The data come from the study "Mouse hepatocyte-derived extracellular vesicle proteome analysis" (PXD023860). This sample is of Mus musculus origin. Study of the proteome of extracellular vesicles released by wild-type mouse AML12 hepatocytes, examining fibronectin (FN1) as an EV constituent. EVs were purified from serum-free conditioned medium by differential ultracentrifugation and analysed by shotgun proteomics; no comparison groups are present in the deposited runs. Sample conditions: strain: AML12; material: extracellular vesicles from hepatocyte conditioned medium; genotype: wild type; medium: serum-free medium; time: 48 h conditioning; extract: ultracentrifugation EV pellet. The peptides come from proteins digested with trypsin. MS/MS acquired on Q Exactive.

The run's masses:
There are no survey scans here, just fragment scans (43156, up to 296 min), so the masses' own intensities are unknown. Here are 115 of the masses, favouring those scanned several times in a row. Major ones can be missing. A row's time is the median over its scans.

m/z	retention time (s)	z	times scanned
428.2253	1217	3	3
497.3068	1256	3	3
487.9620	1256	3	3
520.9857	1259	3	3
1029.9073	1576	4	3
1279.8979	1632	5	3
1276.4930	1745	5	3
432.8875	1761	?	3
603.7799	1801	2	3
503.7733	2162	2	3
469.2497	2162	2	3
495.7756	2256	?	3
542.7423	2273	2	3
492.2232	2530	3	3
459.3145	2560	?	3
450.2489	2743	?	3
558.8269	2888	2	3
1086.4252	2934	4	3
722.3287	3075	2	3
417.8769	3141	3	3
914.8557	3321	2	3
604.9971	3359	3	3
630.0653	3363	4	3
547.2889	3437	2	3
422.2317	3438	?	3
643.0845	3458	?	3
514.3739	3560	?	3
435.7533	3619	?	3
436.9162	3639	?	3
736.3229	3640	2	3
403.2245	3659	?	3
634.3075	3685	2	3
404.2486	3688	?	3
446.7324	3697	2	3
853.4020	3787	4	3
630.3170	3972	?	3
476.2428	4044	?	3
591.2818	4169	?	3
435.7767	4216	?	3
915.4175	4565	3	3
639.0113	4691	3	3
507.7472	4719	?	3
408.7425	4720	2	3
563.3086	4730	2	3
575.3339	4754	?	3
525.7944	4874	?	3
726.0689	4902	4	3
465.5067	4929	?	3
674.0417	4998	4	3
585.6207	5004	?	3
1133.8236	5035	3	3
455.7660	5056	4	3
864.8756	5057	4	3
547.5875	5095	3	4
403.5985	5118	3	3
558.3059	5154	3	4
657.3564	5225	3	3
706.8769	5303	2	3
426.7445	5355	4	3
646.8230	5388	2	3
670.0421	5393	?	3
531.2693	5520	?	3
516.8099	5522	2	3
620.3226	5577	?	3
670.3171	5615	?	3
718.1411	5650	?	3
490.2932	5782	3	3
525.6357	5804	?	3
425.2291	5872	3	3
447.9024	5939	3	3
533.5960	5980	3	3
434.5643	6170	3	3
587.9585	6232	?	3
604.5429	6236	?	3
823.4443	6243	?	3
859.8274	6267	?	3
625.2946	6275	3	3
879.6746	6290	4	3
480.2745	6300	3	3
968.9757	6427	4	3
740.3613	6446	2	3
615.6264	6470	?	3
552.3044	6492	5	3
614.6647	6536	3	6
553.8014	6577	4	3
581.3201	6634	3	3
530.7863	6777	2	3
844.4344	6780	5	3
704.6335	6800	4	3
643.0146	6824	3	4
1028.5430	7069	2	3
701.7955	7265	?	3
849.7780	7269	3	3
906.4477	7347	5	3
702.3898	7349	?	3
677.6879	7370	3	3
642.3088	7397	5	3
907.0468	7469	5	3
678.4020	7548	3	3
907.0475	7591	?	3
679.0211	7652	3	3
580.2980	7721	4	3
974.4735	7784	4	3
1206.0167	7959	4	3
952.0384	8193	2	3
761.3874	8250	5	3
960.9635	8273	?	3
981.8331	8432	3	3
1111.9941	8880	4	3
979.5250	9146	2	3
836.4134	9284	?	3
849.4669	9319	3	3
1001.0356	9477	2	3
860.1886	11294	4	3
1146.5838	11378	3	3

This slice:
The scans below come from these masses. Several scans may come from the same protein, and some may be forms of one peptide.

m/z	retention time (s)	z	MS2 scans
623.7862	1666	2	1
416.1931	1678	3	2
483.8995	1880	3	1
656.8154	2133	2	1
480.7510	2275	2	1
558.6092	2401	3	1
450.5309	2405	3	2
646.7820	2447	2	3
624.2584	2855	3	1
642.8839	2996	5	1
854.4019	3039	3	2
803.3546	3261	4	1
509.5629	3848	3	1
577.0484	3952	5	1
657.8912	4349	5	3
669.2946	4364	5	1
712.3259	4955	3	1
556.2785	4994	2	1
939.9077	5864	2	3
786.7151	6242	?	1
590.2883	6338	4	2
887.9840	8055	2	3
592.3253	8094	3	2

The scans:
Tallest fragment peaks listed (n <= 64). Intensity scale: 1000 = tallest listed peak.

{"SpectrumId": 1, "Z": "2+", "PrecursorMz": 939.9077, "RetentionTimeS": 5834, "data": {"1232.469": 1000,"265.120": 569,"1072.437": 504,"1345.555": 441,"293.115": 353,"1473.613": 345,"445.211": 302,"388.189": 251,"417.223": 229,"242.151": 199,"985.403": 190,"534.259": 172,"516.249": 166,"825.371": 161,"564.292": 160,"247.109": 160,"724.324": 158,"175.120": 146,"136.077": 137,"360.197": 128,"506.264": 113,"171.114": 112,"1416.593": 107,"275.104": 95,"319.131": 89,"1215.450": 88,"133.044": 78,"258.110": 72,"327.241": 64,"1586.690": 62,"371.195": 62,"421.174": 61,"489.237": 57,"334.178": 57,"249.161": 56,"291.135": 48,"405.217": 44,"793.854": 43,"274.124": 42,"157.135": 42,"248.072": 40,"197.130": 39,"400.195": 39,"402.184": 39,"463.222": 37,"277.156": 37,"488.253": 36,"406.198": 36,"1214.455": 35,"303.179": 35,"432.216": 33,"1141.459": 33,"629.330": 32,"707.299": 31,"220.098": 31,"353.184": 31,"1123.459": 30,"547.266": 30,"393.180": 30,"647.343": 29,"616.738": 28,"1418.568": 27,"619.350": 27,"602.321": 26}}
Sequence: EYLGAIC[Carbamidomethyl]SC[Carbamidomethyl]TC[Carbamidomethyl]FGGQR
Match probability: 0.99
Could also be: none
Marked peaks: imm C(cam) = 133.044, imm Y = 136.077, int(LG) = 171.114, y(1) = 175.120, int(LGA) = 242.151, int(C[Carbamidomethyl]S) = 248.072, int(YL-CO) = 249.161, a(2) = 265.120, int(IC[Carbamidomethyl]) = 274.124, b(2)-H2O = 275.104, int(YL) = 277.156, b(2) = 293.115, y(2) = 303.179, int(YLG) = 334.178, y(3) = 360.197, b(3)-H2O = 388.189, y(4)-NH3 = 400.195, int(GAIC[Carbamidomethyl]) = 402.184, int(YLGA) = 405.217, b(3) = 406.198, y(4) = 417.223, b(4)-H2O = 445.211, b(4) = 463.222, a(5) = 506.264, b(5)-H2O = 516.249, b(5) = 534.259, y(5)-NH3 = 547.266, y(5) = 564.292, y(10)++ = 616.738, a(6) = 619.350, b(6)-H2O = 629.330, b(6) = 647.343, y(6)-NH3 = 707.299, y(6) = 724.324, y(14)++ = 793.854, y(7) = 825.371, y(8) = 985.403, y(9) = 1072.437, y(10)-H2O = 1214.455, y(10)-NH3 = 1215.450, y(10) = 1232.469, y(11) = 1345.555, y(12) = 1416.593, y(13) = 1473.613, y(14) = 1586.690

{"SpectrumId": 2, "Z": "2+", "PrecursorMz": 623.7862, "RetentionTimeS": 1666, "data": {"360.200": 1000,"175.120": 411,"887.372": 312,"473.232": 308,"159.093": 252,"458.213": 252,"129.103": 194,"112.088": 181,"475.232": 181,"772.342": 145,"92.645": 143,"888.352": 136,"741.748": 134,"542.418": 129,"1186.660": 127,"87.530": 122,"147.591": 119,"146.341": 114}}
Sequence: WDRQGEDGQR
Match probability: 0.99
Could also be: none
Marked peaks: imm R-NH3 = 112.088, imm W = 159.093, y(1) = 175.120, y(3) = 360.200, b(3) = 458.213, y(8)++ = 473.232, y(4) = 475.232, b(6) = 772.342, b(7) = 887.372

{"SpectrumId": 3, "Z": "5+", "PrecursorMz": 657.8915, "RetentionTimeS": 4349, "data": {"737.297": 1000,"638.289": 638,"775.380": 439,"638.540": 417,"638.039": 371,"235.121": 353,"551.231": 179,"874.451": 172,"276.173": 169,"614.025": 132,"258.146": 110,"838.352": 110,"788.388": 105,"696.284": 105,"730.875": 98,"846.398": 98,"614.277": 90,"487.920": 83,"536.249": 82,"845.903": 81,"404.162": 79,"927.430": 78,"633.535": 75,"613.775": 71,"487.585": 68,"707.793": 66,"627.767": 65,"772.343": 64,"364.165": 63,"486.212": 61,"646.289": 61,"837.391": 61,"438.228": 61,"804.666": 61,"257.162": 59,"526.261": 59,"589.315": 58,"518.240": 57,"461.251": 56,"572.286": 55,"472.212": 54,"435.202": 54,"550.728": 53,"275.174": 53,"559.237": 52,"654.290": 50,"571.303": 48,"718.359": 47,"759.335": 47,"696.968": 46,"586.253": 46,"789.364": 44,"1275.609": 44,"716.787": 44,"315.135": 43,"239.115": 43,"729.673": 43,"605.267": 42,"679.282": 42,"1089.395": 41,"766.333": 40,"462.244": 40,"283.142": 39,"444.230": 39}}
Sequence: GEFKC[Carbamidomethyl]DPHEATC[Carbamidomethyl]YDDGKTYHVGEQWQK
Match probability: 0.99
Could also be: none
Marked peaks: int(PH) = 235.121, y(2)-H2O = 257.162, y(2)-NH3 = 258.146, y(2) = 275.174, int(FK) = 276.173, int(GEQ) = 315.135, int(PHE) = 364.165, int(KC[Carbamidomethyl]D) = 404.162, int(PHEA) = 435.202, b(4)-H2O = 444.230, y(3) = 461.251, b(4) = 462.244, b(8)++ = 486.212, y(12)+++ = 487.585, y(12)+++ isotope = 487.920, int(PHEAT) = 536.249, b(9)++ = 550.728, int(FKC[Carbamidomethyl]D) = 551.231, y(4)-H2O = 571.303, y(4)-NH3 = 572.286, b(10)++ = 586.253, y(4) = 589.315, b(11)-H2O++ = 627.767, prec-H2O^5 = 654.290, int(PHEATC[Carbamidomethyl]) = 696.284, b(12)-H2O++ = 707.793, b(12)++ = 716.787, y(5) = 718.359, y(12)++ = 730.875, b(6) = 737.297, y(19)+++ = 772.343, y(6) = 775.380, y(13)++ = 788.388, b(20)+++ = 804.666, y(14)-NH3++ = 837.391, y(14)++ = 845.903, y(14)++ isotope = 846.398, y(7) = 874.451, y(15)++ = 927.430, y(10) = 1275.609

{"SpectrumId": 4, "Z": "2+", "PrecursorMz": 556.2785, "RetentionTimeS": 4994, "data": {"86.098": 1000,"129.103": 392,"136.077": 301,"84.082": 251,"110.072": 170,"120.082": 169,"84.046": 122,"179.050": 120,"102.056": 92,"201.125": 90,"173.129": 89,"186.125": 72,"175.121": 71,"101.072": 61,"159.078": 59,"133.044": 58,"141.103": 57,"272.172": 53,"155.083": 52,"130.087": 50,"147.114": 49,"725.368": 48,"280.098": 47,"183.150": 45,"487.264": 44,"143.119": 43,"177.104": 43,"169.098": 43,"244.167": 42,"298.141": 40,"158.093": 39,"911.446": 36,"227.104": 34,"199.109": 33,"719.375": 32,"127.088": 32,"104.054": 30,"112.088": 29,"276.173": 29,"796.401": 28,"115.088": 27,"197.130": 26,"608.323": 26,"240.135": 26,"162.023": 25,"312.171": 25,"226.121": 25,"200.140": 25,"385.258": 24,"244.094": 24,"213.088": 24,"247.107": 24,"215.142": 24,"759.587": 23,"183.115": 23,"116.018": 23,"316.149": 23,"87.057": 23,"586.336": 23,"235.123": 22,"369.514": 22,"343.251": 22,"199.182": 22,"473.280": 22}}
Sequence: LSDAGFKLTC[Carbamidomethyl]
Match probability: 0.75
Could also be: none
Marked peaks: imm K-NH3 = 84.082, imm L/I = 86.098, imm F = 120.082, imm C(cam) = 133.044, a(2) = 173.129, y(1) = 179.050, b(2)-H2O = 183.115, b(2) = 201.125, int(DAG) = 244.094, y(2) = 280.098, b(3)-H2O = 298.141, b(3) = 316.149, b(7) = 719.375, y(6) = 725.368, y(7) = 796.401, y(8) = 911.446

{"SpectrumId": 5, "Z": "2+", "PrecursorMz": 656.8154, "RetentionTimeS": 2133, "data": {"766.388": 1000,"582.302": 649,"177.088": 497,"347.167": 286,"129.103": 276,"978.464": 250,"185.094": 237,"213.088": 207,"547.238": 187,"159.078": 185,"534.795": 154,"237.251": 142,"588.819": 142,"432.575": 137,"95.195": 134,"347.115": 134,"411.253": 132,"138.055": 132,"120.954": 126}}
Sequence: RPGAAEPSPDGTTG
Match probability: 0.90
Could also be: none
Marked peaks: y(2)-H2O = 159.078, y(2) = 177.088, int(PS) = 185.094, int(PD) = 213.088, y(6) = 547.238, b(6) = 582.302, b(8) = 766.388, b(10) = 978.464

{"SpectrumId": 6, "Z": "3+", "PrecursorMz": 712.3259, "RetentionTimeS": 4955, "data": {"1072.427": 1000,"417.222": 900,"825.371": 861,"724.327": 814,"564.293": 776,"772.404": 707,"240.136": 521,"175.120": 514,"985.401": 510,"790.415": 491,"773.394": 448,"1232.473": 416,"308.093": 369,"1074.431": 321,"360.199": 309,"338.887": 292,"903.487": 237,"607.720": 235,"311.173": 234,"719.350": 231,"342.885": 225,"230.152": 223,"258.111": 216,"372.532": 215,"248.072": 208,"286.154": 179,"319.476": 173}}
Compared with scan 1, this peptide measures about 256.16 Da heavier. The peaks in common include scan 1's y(3), y(4), y(5), y(6), y(7), y(8), y(9) and y(10). Shifted by that mass: scan 1's b(5) to 790.415 (b(7) here), b(6) to 903.487 (b(8) here).
Sequence: QKEYLGAIC[Carbamidomethyl]SC[Carbamidomethyl]TC[Carbamidomethyl]FGGQR
Match probability: 0.99
Could also be: none
Marked peaks: y(1) = 175.120, b(2)-NH3 = 240.136, int(C[Carbamidomethyl]S) = 248.072, y(2)-NH3 = 286.154, y(3) = 360.199, y(4) = 417.222, y(5) = 564.293, y(10)-H2O++ = 607.720, y(6) = 724.327, b(7)-H2O = 772.404, b(7)-NH3 = 773.394, b(7) = 790.415, y(7) = 825.371, b(8) = 903.487, y(8) = 985.401, y(9) = 1072.427, y(10) = 1232.473

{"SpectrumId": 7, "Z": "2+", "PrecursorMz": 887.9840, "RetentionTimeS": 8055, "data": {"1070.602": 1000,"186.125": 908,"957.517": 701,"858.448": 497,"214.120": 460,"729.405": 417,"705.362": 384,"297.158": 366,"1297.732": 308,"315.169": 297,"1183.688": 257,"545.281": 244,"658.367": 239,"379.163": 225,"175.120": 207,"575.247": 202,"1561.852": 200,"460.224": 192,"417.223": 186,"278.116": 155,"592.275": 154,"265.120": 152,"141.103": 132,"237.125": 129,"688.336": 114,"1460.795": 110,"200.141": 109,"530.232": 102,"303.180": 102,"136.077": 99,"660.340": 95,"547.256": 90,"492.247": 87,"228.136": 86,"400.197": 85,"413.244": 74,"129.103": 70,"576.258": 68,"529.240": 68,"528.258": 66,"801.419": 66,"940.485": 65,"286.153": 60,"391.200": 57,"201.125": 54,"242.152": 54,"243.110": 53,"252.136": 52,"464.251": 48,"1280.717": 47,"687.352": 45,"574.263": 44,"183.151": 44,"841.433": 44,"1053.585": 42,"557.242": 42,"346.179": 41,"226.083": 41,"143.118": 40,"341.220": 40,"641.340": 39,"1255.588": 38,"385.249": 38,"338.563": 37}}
Sequence: [Carbamidomethyl]-GVTYNIIVEALQNQR
Match probability: 0.45
Could also be: none
Marked peaks: imm Y = 136.077, y(1) = 175.120, a(2) = 186.125, int(NI-CO) = 200.141, int(VT) = 201.125, b(2) = 214.120, int(NI) = 228.136, int(TY-CO) = 237.125, int(LQ) = 242.152, int(QN) = 243.110, int(TY) = 265.120, int(YN) = 278.116, y(2)-NH3 = 286.153, b(3)-H2O = 297.158, y(2) = 303.180, b(3) = 315.169, int(NII) = 341.220, int(TYN) = 379.163, int(YNI) = 391.200, y(3)-NH3 = 400.197, int(IVEA) = 413.244, y(3) = 417.223, b(4)-H2O = 460.224, int(TYNI) = 492.247, y(4)-NH3 = 528.258, y(4) = 545.281, b(5)-H2O = 574.263, b(5)-NH3 = 575.247, b(5) = 592.275, y(5)-NH3 = 641.340, y(5) = 658.367, b(6)-H2O = 687.352, b(6)-NH3 = 688.336, b(6) = 705.362, y(6) = 729.405, b(7)-NH3 = 801.419, y(7) = 858.448, y(8)-NH3 = 940.485, y(8) = 957.517, y(9)-NH3 = 1053.585, y(9) = 1070.602, y(10) = 1183.688, y(11) = 1297.732, y(12) = 1460.795, y(13) = 1561.852

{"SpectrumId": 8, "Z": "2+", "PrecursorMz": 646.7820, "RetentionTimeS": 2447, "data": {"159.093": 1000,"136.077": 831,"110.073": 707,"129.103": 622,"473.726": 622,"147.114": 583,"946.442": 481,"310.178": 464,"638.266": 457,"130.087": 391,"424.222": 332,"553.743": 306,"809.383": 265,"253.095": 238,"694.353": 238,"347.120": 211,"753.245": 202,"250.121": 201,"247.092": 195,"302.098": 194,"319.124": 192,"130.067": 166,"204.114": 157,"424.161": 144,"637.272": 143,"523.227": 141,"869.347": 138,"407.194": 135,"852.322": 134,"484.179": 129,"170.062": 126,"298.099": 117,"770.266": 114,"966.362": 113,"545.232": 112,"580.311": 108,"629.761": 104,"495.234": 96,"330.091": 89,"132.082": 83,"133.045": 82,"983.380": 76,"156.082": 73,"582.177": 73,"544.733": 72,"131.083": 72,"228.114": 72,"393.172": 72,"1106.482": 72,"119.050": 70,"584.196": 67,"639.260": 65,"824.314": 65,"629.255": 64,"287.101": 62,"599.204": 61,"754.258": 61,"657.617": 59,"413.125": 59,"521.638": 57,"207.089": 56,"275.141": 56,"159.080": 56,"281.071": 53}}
Sequence: WC[Carbamidomethyl]HDNGVNYK
Match probability: 0.99
Could also be: none
Marked peaks: imm H = 110.073, y(1)-H2O = 129.103, y(1)-NH3 = 130.087, imm C(cam) = 133.045, imm Y = 136.077, y(1) = 147.114, imm W = 159.093, int(HD) = 253.095, int(DNG) = 287.101, int(C[Carbamidomethyl]H) = 298.099, y(2) = 310.178, a(2) = 319.124, b(2) = 347.120, y(3)-NH3 = 407.194, int(C[Carbamidomethyl]HD) = 413.125, int(HDNG) = 424.161, y(3) = 424.222, y(8)++ = 473.726, b(3) = 484.179, y(9)-H2O++ = 544.733, y(9)-NH3++ = 545.232, y(9)++ = 553.743, y(5) = 580.311, b(4) = 599.204, prec-NH3++ = 638.266, y(6) = 694.353, b(6)-NH3 = 753.245, b(6) = 770.266, y(7) = 809.383, b(7)-NH3 = 852.322, b(7) = 869.347, y(8) = 946.442, b(8)-NH3 = 966.362, b(8) = 983.380, y(9) = 1106.482

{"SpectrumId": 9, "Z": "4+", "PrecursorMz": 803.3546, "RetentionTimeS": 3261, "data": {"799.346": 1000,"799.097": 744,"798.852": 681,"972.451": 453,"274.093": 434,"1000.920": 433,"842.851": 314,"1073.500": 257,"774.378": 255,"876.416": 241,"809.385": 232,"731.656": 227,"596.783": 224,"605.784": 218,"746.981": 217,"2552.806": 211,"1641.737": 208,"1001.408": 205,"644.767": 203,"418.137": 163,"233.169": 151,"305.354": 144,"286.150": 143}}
Sequence: C[Carbamidomethyl]DN[Deamidated]C[Carbamidomethyl]RRPGAAEPSPDGTTGHTYNQYTQR
Match probability: 0.80
Could also be: none
Marked peaks: y(2)-NH3 = 286.150, y(9)-H2O++ = 596.783, y(9)++ = 605.784, b(11)++ = 644.767, b(21)+++ = 746.981, prec-H2O++++ = 798.852, prec-NH3++++ = 799.097, prec-NH3++++ isotope = 799.346, y(6) = 809.385, b(15)++ = 842.851, y(7) = 972.451, b(19)++ = 1000.920, y(8) = 1073.500, y(14) = 1641.737

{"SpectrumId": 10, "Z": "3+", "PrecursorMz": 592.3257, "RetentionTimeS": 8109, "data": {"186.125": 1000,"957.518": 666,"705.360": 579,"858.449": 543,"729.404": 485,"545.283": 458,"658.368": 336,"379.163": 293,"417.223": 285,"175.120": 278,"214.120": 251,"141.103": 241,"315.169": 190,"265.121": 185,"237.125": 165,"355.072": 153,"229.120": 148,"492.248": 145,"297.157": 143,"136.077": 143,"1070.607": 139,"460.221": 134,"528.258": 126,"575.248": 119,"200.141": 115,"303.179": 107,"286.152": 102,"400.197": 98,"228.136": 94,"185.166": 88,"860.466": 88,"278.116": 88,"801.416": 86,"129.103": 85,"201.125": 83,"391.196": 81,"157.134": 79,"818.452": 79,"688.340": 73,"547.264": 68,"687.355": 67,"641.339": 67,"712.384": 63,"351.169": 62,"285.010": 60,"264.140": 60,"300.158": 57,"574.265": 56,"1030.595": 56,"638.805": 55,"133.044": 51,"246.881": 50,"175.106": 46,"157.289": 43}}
Sequence: [Carbamidomethyl]-GVTYNIIVEALQNQR
Match probability: 0.55
Could also be: none
Marked peaks: imm Y = 136.077, y(1) = 175.120, a(2) = 186.125, int(NI-CO) = 200.141, int(VT) = 201.125, b(2) = 214.120, int(NI) = 228.136, int(VE) = 229.120, int(TY-CO) = 237.125, int(TY) = 265.121, int(YN) = 278.116, y(2)-NH3 = 286.152, b(3)-H2O = 297.157, int(VEA) = 300.158, y(2) = 303.179, b(3) = 315.169, int(TYN) = 379.163, y(3)-NH3 = 400.197, y(3) = 417.223, b(4)-H2O = 460.221, int(TYNI) = 492.248, y(4)-NH3 = 528.258, y(4) = 545.283, b(5)-H2O = 574.265, b(5)-NH3 = 575.248, y(5)-NH3 = 641.339, y(5) = 658.368, b(6)-H2O = 687.355, b(6)-NH3 = 688.340, b(6) = 705.360, y(6)-NH3 = 712.384, y(6) = 729.404, b(7)-NH3 = 801.416, b(7) = 818.452, y(7) = 858.449, y(8) = 957.518, y(9) = 1070.607

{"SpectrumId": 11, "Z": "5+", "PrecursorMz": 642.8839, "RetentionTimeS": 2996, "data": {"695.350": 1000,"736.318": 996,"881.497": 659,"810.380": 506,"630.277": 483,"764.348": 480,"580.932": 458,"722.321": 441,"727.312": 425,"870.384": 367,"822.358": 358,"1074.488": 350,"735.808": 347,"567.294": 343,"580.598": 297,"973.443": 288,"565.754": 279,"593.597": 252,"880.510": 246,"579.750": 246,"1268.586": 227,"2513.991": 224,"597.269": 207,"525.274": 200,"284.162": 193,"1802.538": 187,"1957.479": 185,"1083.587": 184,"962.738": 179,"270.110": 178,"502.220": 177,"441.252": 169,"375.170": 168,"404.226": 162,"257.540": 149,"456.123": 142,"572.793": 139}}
Sequence: C[Carbamidomethyl]DNC[Carbamidomethyl]RRPGAAEPSPDGTTGHTYN[Deamidated]QYTQR
Match probability: 0.90
Could also be: none
Marked peaks: int(PDG) = 270.110, y(3) = 404.226, y(4) = 567.294, b(10)++ = 579.750, y(15)+++ = 580.598, y(15)+++ isotope = 580.932, y(9)-H2O++ = 597.269, y(5) = 695.350, b(13)-H2O++ = 727.312, b(13)++ = 736.318, y(13)++ = 764.348, y(6) = 810.380, y(15)++ = 870.384, y(7) = 973.443, y(8) = 1074.488, y(10) = 1268.586

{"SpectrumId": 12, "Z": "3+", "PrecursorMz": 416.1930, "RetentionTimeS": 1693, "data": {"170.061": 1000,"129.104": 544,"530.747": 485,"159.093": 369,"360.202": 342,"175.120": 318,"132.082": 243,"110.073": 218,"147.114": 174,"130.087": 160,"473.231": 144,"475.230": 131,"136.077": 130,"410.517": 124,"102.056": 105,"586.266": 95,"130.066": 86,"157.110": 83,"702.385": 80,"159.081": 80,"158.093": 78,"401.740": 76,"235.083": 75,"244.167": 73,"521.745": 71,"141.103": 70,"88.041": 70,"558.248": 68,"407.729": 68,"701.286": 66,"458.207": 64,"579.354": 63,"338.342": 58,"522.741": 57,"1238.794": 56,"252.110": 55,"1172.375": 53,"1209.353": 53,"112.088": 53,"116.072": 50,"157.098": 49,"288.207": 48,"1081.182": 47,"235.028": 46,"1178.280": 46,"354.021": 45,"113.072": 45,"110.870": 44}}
The same neutral mass as scan 2, in a different charge state and at about the same time. Shared peaks include scan 2's y(1), y(3), y(4) and y(8)++.
Sequence: WDRQGEDGQR
Match probability: 0.99
Could also be: none
Marked peaks: imm D = 88.041, imm E = 102.056, imm R-NH3 = 112.088, y(1)-H2O = 157.110, y(1)-NH3 = 158.093, imm W = 159.093, y(1) = 175.120, y(3) = 360.202, prec-NH3+++ = 410.517, y(4)-NH3 = 458.207, y(8)++ = 473.231, y(4) = 475.230, y(9)-H2O++ = 521.745, y(9)++ = 530.747, y(5)-H2O = 586.266

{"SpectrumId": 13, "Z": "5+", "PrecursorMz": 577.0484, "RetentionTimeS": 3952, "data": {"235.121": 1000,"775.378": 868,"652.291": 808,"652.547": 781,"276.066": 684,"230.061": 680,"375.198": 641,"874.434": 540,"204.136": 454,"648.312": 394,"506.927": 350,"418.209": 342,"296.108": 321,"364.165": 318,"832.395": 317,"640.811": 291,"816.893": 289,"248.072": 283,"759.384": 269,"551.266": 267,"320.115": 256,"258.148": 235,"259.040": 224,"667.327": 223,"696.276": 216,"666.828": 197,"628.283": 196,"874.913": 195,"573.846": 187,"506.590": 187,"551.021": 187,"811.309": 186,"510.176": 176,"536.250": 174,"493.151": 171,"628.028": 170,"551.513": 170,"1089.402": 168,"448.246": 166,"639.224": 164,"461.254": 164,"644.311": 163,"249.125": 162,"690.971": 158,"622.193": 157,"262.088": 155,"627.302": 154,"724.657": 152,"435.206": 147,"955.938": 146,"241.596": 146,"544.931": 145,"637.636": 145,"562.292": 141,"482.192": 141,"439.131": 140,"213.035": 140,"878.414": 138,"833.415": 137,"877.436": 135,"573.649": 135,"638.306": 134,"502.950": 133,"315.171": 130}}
Sequence: C[Carbamidomethyl]DPHEATC[Carbamidomethyl]YDDGKTYH[Carbamidomethyl]VGEQWQK
Match probability: 0.45
Could also be: C[Carbamidomethyl]DPHEATC[Carbamidomethyl]YDDGK[Carbamidomethyl]TYHVGEQWQK - 0.20
Marked peaks under the best match: a(2) = 248.072, y(2)-NH3 = 258.148, b(2) = 276.066, b(5)++ = 320.115, int(PHE) = 364.165, int(C[Carbamidomethyl]YD) = 439.131, y(3) = 461.254, y(12)+++ = 506.590, b(4) = 510.176, int(PHEAT) = 536.250, y(13)+++ = 544.931, prec-NH3^5 = 573.649, prec-NH3^5 isotope = 573.846, y(15)+++ = 637.636, b(5) = 639.224, y(10)++ = 666.828, y(10)++ isotope = 667.327, y(16)+++ = 690.971, int(PHEATC[Carbamidomethyl]) = 696.276, y(17)+++ = 724.657, y(12)++ = 759.384, y(6) = 775.378, b(7) = 811.309, y(13)++ = 816.893, y(7) = 874.434, y(15)++ = 955.938

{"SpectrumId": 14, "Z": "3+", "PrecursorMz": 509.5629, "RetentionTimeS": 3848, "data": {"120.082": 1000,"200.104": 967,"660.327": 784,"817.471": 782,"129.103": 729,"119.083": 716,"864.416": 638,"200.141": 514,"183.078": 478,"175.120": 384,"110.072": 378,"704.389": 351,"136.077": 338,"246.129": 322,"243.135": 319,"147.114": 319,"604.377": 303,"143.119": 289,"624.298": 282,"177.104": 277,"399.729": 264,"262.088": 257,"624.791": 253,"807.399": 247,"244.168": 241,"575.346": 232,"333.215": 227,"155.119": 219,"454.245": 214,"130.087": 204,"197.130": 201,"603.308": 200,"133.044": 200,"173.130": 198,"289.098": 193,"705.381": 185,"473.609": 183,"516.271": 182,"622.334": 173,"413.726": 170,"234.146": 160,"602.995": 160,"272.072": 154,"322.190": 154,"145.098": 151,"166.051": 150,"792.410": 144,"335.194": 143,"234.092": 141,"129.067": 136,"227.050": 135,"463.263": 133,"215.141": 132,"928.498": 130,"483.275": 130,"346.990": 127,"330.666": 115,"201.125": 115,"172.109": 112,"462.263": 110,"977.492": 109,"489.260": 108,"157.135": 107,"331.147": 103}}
Sequence: TC[Carbamidomethyl]QC[Carbamidomethyl]LGFGSGHFR
Match probability: 0.99
Could also be: none
Marked peaks: imm H = 110.072, imm F = 120.082, imm C(cam) = 133.044, y(1) = 175.120, a(2) = 234.092, b(2) = 262.088, y(2) = 322.190, y(6)++ = 330.666, int(C[Carbamidomethyl]LG) = 331.147, y(9)++ = 489.260, y(4) = 516.271, y(5) = 603.308, y(11)-H2O++ = 624.298, y(11)-NH3++ = 624.791, y(6) = 660.327, y(7) = 807.399, y(8) = 864.416, y(9) = 977.492

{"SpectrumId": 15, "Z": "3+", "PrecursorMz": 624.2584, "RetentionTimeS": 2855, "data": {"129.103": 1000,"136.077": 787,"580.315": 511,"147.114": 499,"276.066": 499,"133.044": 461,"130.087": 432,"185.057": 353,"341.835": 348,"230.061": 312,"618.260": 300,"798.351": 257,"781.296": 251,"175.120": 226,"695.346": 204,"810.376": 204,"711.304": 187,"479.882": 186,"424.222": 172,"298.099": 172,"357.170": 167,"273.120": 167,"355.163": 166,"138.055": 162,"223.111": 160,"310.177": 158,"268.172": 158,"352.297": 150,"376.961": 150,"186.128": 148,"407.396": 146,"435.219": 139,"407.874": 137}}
Compared with scan 8, the neutral mass is about 578.20 Da heavier. Shared peaks include scan 8's y(1), y(2), y(3) and y(5).
Sequence: C[Carbamidomethyl]DSSKWC[Carbamidomethyl]HDN[Deamidated]GVNYK
Match probability: 0.98
Could also be: none
Marked peaks: y(1)-H2O = 129.103, y(1)-NH3 = 130.087, a(1) = 133.044, imm Y = 136.077, y(1) = 147.114, b(2) = 276.066, int(C[Carbamidomethyl]H) = 298.099, y(2) = 310.177, y(3) = 424.222, y(5) = 580.315, prec-H2O+++ = 618.260, y(6) = 695.346, b(13)++ = 781.296, y(13)++ = 798.351, y(7) = 810.376

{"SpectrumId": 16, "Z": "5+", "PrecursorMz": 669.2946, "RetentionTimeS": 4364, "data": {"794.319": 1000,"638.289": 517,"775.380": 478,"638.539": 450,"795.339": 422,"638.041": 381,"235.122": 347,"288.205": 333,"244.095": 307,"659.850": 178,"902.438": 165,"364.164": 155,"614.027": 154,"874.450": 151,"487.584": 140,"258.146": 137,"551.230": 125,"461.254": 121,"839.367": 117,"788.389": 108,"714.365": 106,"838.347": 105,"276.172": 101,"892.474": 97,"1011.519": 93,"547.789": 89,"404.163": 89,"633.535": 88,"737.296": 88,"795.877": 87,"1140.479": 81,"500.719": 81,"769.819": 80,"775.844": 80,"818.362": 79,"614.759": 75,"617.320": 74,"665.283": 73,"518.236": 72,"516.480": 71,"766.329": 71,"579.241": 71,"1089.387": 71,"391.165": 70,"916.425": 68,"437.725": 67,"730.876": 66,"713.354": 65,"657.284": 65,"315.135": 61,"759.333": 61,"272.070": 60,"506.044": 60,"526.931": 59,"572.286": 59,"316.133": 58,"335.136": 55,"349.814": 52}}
Sequence: [Carbamidomethyl]-GEFKC[Carbamidomethyl]DPHEATC[Carbamidomethyl]YDDGKTYHVGEQWQK
Match probability: 0.35
Could also be: none
Marked peaks: b(2) = 244.095, y(2)-NH3 = 258.146, int(GEQ) = 315.135, int(PHE) = 364.164, b(3) = 391.165, int(KC[Carbamidomethyl]D) = 404.163, y(7)++ = 437.725, y(3) = 461.254, y(12)+++ = 487.584, int(FKC[Carbamidomethyl]D) = 551.230, y(4)-NH3 = 572.286, b(9)++ = 579.241, b(10)++ = 614.759, b(11)++ = 665.283, y(12)++ = 730.876, a(6) = 766.329, y(6) = 775.380, y(13)++ = 788.389, b(6) = 794.319, y(7) = 874.450, y(8) = 1011.519

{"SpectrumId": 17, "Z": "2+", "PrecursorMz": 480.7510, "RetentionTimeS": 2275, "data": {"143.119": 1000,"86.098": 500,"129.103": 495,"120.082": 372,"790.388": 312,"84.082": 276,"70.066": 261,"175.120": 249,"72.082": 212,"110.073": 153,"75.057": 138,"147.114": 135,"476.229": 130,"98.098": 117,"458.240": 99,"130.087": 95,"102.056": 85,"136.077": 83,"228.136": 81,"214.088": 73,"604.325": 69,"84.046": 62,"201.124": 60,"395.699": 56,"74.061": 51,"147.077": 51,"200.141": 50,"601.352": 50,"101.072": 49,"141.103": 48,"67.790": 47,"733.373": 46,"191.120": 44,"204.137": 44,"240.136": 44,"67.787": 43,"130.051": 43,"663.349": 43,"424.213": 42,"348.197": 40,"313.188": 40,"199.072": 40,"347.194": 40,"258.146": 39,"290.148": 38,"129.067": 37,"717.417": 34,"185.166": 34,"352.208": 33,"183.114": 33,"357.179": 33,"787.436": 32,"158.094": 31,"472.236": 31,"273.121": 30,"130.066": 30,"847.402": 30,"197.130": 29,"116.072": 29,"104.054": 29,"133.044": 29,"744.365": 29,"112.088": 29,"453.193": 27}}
Sequence: [Carbamidomethyl]-IGEKWDR
Match probability: 0.70
Could also be: none
Marked peaks: imm E-H2O = 84.046, imm K-NH3 = 84.082, imm L/I = 86.098, imm E = 102.056, imm R-NH3 = 112.088, a(1) = 143.119, y(1)-NH3 = 158.094, y(1) = 175.120, a(2) = 200.141, b(2) = 228.136, y(2)-NH3 = 273.121, y(2) = 290.148, b(3) = 357.179, y(6)++ = 395.699, prec-NH3++ = 472.236, y(3) = 476.229, y(4) = 604.325, y(5) = 733.373, y(6) = 790.388

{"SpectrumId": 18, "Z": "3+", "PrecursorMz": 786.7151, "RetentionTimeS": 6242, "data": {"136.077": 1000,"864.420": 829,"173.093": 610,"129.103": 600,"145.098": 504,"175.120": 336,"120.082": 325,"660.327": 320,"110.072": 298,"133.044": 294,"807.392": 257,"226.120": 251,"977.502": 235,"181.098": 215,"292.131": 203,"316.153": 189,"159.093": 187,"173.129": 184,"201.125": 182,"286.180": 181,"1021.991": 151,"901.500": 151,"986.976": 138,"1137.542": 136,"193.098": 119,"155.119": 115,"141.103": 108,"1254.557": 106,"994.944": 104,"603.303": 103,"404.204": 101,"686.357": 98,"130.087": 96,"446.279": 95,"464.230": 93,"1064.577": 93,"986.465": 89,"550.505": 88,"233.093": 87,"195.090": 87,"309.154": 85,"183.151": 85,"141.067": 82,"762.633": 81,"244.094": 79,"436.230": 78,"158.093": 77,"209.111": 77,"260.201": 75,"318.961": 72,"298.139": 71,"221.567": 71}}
Against scan 14, the neutral mass is about 831.46 Da heavier. Shared peaks include scan 14's y(1), y(5), y(6), y(7), y(8) and y(9).
Sequence: LSDAGFKLTC[Carbamidomethyl]QC[Carbamidomethyl]LGFGSGHFR
Match probability: 0.99
Could also be: none
Marked peaks: imm H = 110.072, imm F = 120.082, imm C(cam) = 133.044, y(1)-NH3 = 158.093, a(2) = 173.129, y(1) = 175.120, b(2) = 201.125, int(DAG) = 244.094, int(FGS) = 292.131, b(3)-H2O = 298.139, b(3) = 316.153, y(7)++ = 404.204, int(GFKL) = 446.279, y(5) = 603.303, y(6) = 660.327, y(7) = 807.392, y(8) = 864.420, y(9) = 977.502, y(17)++ = 986.465, y(18)++ = 1021.991, y(10) = 1137.542

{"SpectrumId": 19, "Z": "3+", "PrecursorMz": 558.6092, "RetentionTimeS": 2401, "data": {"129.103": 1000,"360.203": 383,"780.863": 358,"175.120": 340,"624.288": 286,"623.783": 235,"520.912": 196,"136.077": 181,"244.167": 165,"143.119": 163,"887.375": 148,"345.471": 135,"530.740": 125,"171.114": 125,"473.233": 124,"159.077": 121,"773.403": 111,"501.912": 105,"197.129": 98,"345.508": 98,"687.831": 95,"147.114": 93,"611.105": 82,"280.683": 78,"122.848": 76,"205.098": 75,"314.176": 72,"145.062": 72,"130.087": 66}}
Relative to scan 2, the neutral mass is about 427.25 Da heavier. Shared peaks include scan 2's y(1), y(3) and y(8)++.
Sequence: IGEKWDRQGEDGQR
Match probability: 0.99
Could also be: none
Marked peaks: a(2) = 143.119, b(2) = 171.114, y(1) = 175.120, y(3) = 360.203, y(8)++ = 473.233, y(13)+++ = 520.912, y(9)++ = 530.740, y(10)++ = 623.783, y(10)++ isotope = 624.288, y(11)++ = 687.831, y(13)++ = 780.863

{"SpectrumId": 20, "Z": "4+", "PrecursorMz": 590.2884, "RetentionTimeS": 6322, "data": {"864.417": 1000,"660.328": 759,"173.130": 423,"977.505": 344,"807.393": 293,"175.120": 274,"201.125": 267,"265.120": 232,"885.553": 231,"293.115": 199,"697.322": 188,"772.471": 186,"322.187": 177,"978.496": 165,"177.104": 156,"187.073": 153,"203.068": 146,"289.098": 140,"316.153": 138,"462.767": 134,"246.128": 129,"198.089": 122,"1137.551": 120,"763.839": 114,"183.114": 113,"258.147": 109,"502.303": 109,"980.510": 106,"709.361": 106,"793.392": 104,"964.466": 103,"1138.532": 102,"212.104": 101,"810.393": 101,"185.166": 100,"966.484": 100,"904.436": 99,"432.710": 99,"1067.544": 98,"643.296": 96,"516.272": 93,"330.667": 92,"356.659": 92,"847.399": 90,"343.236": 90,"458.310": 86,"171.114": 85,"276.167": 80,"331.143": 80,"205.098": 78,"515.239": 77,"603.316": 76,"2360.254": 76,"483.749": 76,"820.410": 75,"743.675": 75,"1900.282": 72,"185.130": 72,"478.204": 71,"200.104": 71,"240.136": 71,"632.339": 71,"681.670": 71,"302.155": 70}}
The same neutral mass as scan 18, in a different charge state. The peaks in common include that scan's b(2), b(3), y(1), y(6), y(7), y(8) and y(9).
Sequence: LSDAGFKLTC[Carbamidomethyl]QC[Carbamidomethyl]LGFGSGHFR
Match probability: 0.99
Could also be: none
Marked peaks: int(LG) = 171.114, a(2) = 173.130, y(1) = 175.120, int(GF-CO) = 177.104, b(2)-H2O = 183.114, int(DA) = 187.073, b(2) = 201.125, int(SD) = 203.068, int(GF) = 205.098, int(C[Carbamidomethyl]Q) = 289.098, y(5)++ = 302.155, b(3) = 316.153, y(2) = 322.187, y(6)++ = 330.667, int(KLT) = 343.236, y(8)++ = 432.710, y(4) = 516.272, y(6)-NH3 = 643.296, y(6) = 660.328, y(18)+++ = 681.670, y(13)++ = 763.839, y(7) = 807.393, y(8)-NH3 = 847.399, y(8) = 864.417, y(9) = 977.505

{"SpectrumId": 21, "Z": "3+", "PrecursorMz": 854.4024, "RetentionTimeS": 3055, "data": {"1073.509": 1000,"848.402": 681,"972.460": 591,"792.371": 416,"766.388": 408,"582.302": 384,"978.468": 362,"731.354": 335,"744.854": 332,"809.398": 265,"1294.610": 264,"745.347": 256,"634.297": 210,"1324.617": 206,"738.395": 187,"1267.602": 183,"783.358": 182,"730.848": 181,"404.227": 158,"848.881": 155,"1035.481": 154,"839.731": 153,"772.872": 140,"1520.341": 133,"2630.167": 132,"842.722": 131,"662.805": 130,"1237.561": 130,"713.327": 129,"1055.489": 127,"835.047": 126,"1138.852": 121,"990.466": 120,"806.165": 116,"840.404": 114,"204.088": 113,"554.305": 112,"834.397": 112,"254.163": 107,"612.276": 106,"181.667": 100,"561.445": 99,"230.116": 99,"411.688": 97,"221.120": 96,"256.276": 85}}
Compared with scan 5, the neutral mass is about 1248.57 Da heavier. Shared peaks include scan 5's b(6), b(8) and b(10).
Sequence: RPGAAEPSPDGTTGH[Carbamidomethyl]TYNQYTQR
Match probability: 0.90
Could also be: none
Marked peaks: int(TQ) = 230.116, b(2) = 254.163, y(3) = 404.227, a(6) = 554.305, b(6) = 582.302, y(9)++ = 634.297, y(10)++ = 662.805, y(11)++ = 713.327, a(8) = 738.395, b(15)++ = 744.854, b(8) = 766.388, y(13)-H2O++ = 783.358, y(13)++ = 792.371, y(6) = 809.398, prec-H2O+++ = 848.402, y(7) = 972.460, b(10) = 978.468, y(17)++ = 990.466, b(11) = 1035.481, y(8)-H2O = 1055.489, y(8) = 1073.509, y(9) = 1267.602, b(14) = 1294.610, y(10) = 1324.617

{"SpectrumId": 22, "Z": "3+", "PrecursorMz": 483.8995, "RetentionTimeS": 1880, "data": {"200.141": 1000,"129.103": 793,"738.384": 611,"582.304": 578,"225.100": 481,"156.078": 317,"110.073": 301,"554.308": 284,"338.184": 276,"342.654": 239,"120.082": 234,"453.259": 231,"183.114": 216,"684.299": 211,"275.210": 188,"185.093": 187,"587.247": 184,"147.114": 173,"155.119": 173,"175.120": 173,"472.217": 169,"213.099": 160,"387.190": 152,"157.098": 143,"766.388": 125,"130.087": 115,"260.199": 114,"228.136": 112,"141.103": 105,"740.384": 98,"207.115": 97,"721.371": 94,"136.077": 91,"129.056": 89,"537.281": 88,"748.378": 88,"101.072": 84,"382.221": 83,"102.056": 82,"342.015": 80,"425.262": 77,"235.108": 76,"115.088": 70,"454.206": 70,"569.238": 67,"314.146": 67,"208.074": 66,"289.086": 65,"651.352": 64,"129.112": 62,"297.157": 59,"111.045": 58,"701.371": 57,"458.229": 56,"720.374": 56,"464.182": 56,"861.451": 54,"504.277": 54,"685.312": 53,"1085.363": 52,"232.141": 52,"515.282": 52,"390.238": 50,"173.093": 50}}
Relative to scan 5, the neutral mass is about 137.06 Da heavier. The peaks in common include that scan's b(6) and b(8). Moved by the same mass: scan 5's y(2) to 314.146 (y(3) here), y(6) to 684.299 (y(7) here).
Sequence: RPGAAEPSPDGTTGH
Match probability: 0.99
Could also be: none
Marked peaks: imm E = 102.056, imm H = 110.073, a(1) = 129.112, y(1) = 156.078, y(2) = 213.099, int(PGAA) = 297.157, y(3) = 314.146, y(7)++ = 342.654, b(4) = 382.221, a(5) = 425.262, b(5) = 453.259, y(5)-H2O = 454.206, y(5) = 472.217, a(6) = 554.308, y(6)-H2O = 569.238, b(6) = 582.304, y(6) = 587.247, y(7) = 684.299, b(8)-H2O = 748.378, b(8) = 766.388

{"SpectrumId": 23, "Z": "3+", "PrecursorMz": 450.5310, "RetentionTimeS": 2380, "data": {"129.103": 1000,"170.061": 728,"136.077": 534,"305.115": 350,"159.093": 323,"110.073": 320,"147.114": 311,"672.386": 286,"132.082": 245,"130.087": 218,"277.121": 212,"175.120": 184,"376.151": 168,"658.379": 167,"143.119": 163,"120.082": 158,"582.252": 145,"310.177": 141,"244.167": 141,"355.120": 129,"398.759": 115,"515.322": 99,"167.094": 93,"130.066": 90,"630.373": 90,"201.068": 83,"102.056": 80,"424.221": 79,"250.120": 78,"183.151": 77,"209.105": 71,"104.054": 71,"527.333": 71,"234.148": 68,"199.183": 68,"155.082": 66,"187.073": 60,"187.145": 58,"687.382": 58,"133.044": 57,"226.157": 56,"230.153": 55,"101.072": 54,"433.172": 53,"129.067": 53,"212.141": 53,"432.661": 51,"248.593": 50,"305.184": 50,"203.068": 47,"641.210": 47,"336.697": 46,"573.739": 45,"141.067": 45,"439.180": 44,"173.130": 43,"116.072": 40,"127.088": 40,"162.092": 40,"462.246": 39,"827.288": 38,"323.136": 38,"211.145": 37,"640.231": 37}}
Relative to scan 8, the neutral mass is about 57.02 Da heavier. Recurring here: scan 8's y(1), y(2) and y(3). Shifted by that mass, divided by the ion's charge: scan 8's b(6) to 827.288, y(9)++ to 582.252.
Sequence: WC[Carbamidomethyl]H[Carbamidomethyl]DNGVNYK
Match probability: 0.55
Could also be: WC[Carbamidomethyl]HD[Carbamidomethyl]NGVNYK - 0.10; [Carbamidomethyl]-WC[Carbamidomethyl]HDNGVNYK - 0.05
Marked peaks under the best match: imm H = 110.073, y(1)-H2O = 129.103, y(1)-NH3 = 130.087, imm C(cam) = 133.044, imm Y = 136.077, y(1) = 147.114, imm W = 159.093, y(2) = 310.177, y(3) = 424.221, y(9)-NH3++ = 573.739, y(9)++ = 582.252, b(6) = 827.288

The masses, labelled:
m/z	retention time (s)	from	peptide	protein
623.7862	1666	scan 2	WDRQGEDGQR	Fn1 (or a close relative)
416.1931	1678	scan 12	WDRQGEDGQR	Fn1 (or a close relative)
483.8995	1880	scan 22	RPGAAEPSPDGTTGH	Fn1
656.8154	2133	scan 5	RPGAAEPSPDGTTG	Fn1
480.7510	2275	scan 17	[Carbamidomethyl]-IGEKWDR (uncertain)	Fn1, if the peptide is right
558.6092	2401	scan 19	IGEKWDRQGEDGQR	Fn1 (or a close relative)
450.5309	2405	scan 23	WC[Carbamidomethyl]H[Carbamidomethyl]DNGVNYK (uncertain)	Fn1, if the peptide is right
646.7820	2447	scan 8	WC[Carbamidomethyl]HDNGVNYK	Fn1
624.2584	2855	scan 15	C[Carbamidomethyl]DSSKWC[Carbamidomethyl]HDN[Deamidated]GVNYK	Fn1
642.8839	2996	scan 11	C[Carbamidomethyl]DNC[Carbamidomethyl]RRPGAAEPSPDGTTGHTYN[Deamidated]QYTQR	Fn1
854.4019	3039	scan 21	RPGAAEPSPDGTTGH[Carbamidomethyl]TYNQYTQR	Fn1
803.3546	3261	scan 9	C[Carbamidomethyl]DN[Deamidated]C[Carbamidomethyl]RRPGAAEPSPDGTTGHTYNQYTQR (uncertain)	Fn1, if the peptide is right
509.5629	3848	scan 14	TC[Carbamidomethyl]QC[Carbamidomethyl]LGFGSGHFR	Fn1
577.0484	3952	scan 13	C[Carbamidomethyl]DPHEATC[Carbamidomethyl]YDDGKTYH[Carbamidomethyl]VGEQWQK (only a guess)	Fn1, if the peptide is right
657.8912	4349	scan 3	GEFKC[Carbamidomethyl]DPHEATC[Carbamidomethyl]YDDGKTYHVGEQWQK	Fn1
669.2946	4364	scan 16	[Carbamidomethyl]-GEFKC[Carbamidomethyl]DPHEATC[Carbamidomethyl]YDDGKTYHVGEQWQK (only a guess)	Fn1, if the peptide is right
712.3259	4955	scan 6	QKEYLGAIC[Carbamidomethyl]SC[Carbamidomethyl]TC[Carbamidomethyl]FGGQR	Fn1
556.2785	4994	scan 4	LSDAGFKLTC[Carbamidomethyl] (uncertain)	Fn1, if the peptide is right
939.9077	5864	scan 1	EYLGAIC[Carbamidomethyl]SC[Carbamidomethyl]TC[Carbamidomethyl]FGGQR	Fn1
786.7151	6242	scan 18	LSDAGFKLTC[Carbamidomethyl]QC[Carbamidomethyl]LGFGSGHFR	Fn1
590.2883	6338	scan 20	LSDAGFKLTC[Carbamidomethyl]QC[Carbamidomethyl]LGFGSGHFR	Fn1
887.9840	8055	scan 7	[Carbamidomethyl]-GVTYNIIVEALQNQR (only a guess)	Fn1, if the peptide is right
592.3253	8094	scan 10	[Carbamidomethyl]-GVTYNIIVEALQNQR (uncertain)	Fn1, if the peptide is right

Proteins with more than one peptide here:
- Scans 1, 2, 3, 5, 6, 8, 11, 12, 14, 15, 18, 19, 20, 21 and 22: 13 peptides of Fibronectin (Fn1, P11276). These scans cover residues 2314-2363, 2374-2416 and 2420-2447 of its 2477 residues. 2 of the peptides could also come from a close relative. Scans 4, 7, 9, 10, 13, 16, 17 and 23 may belong here too.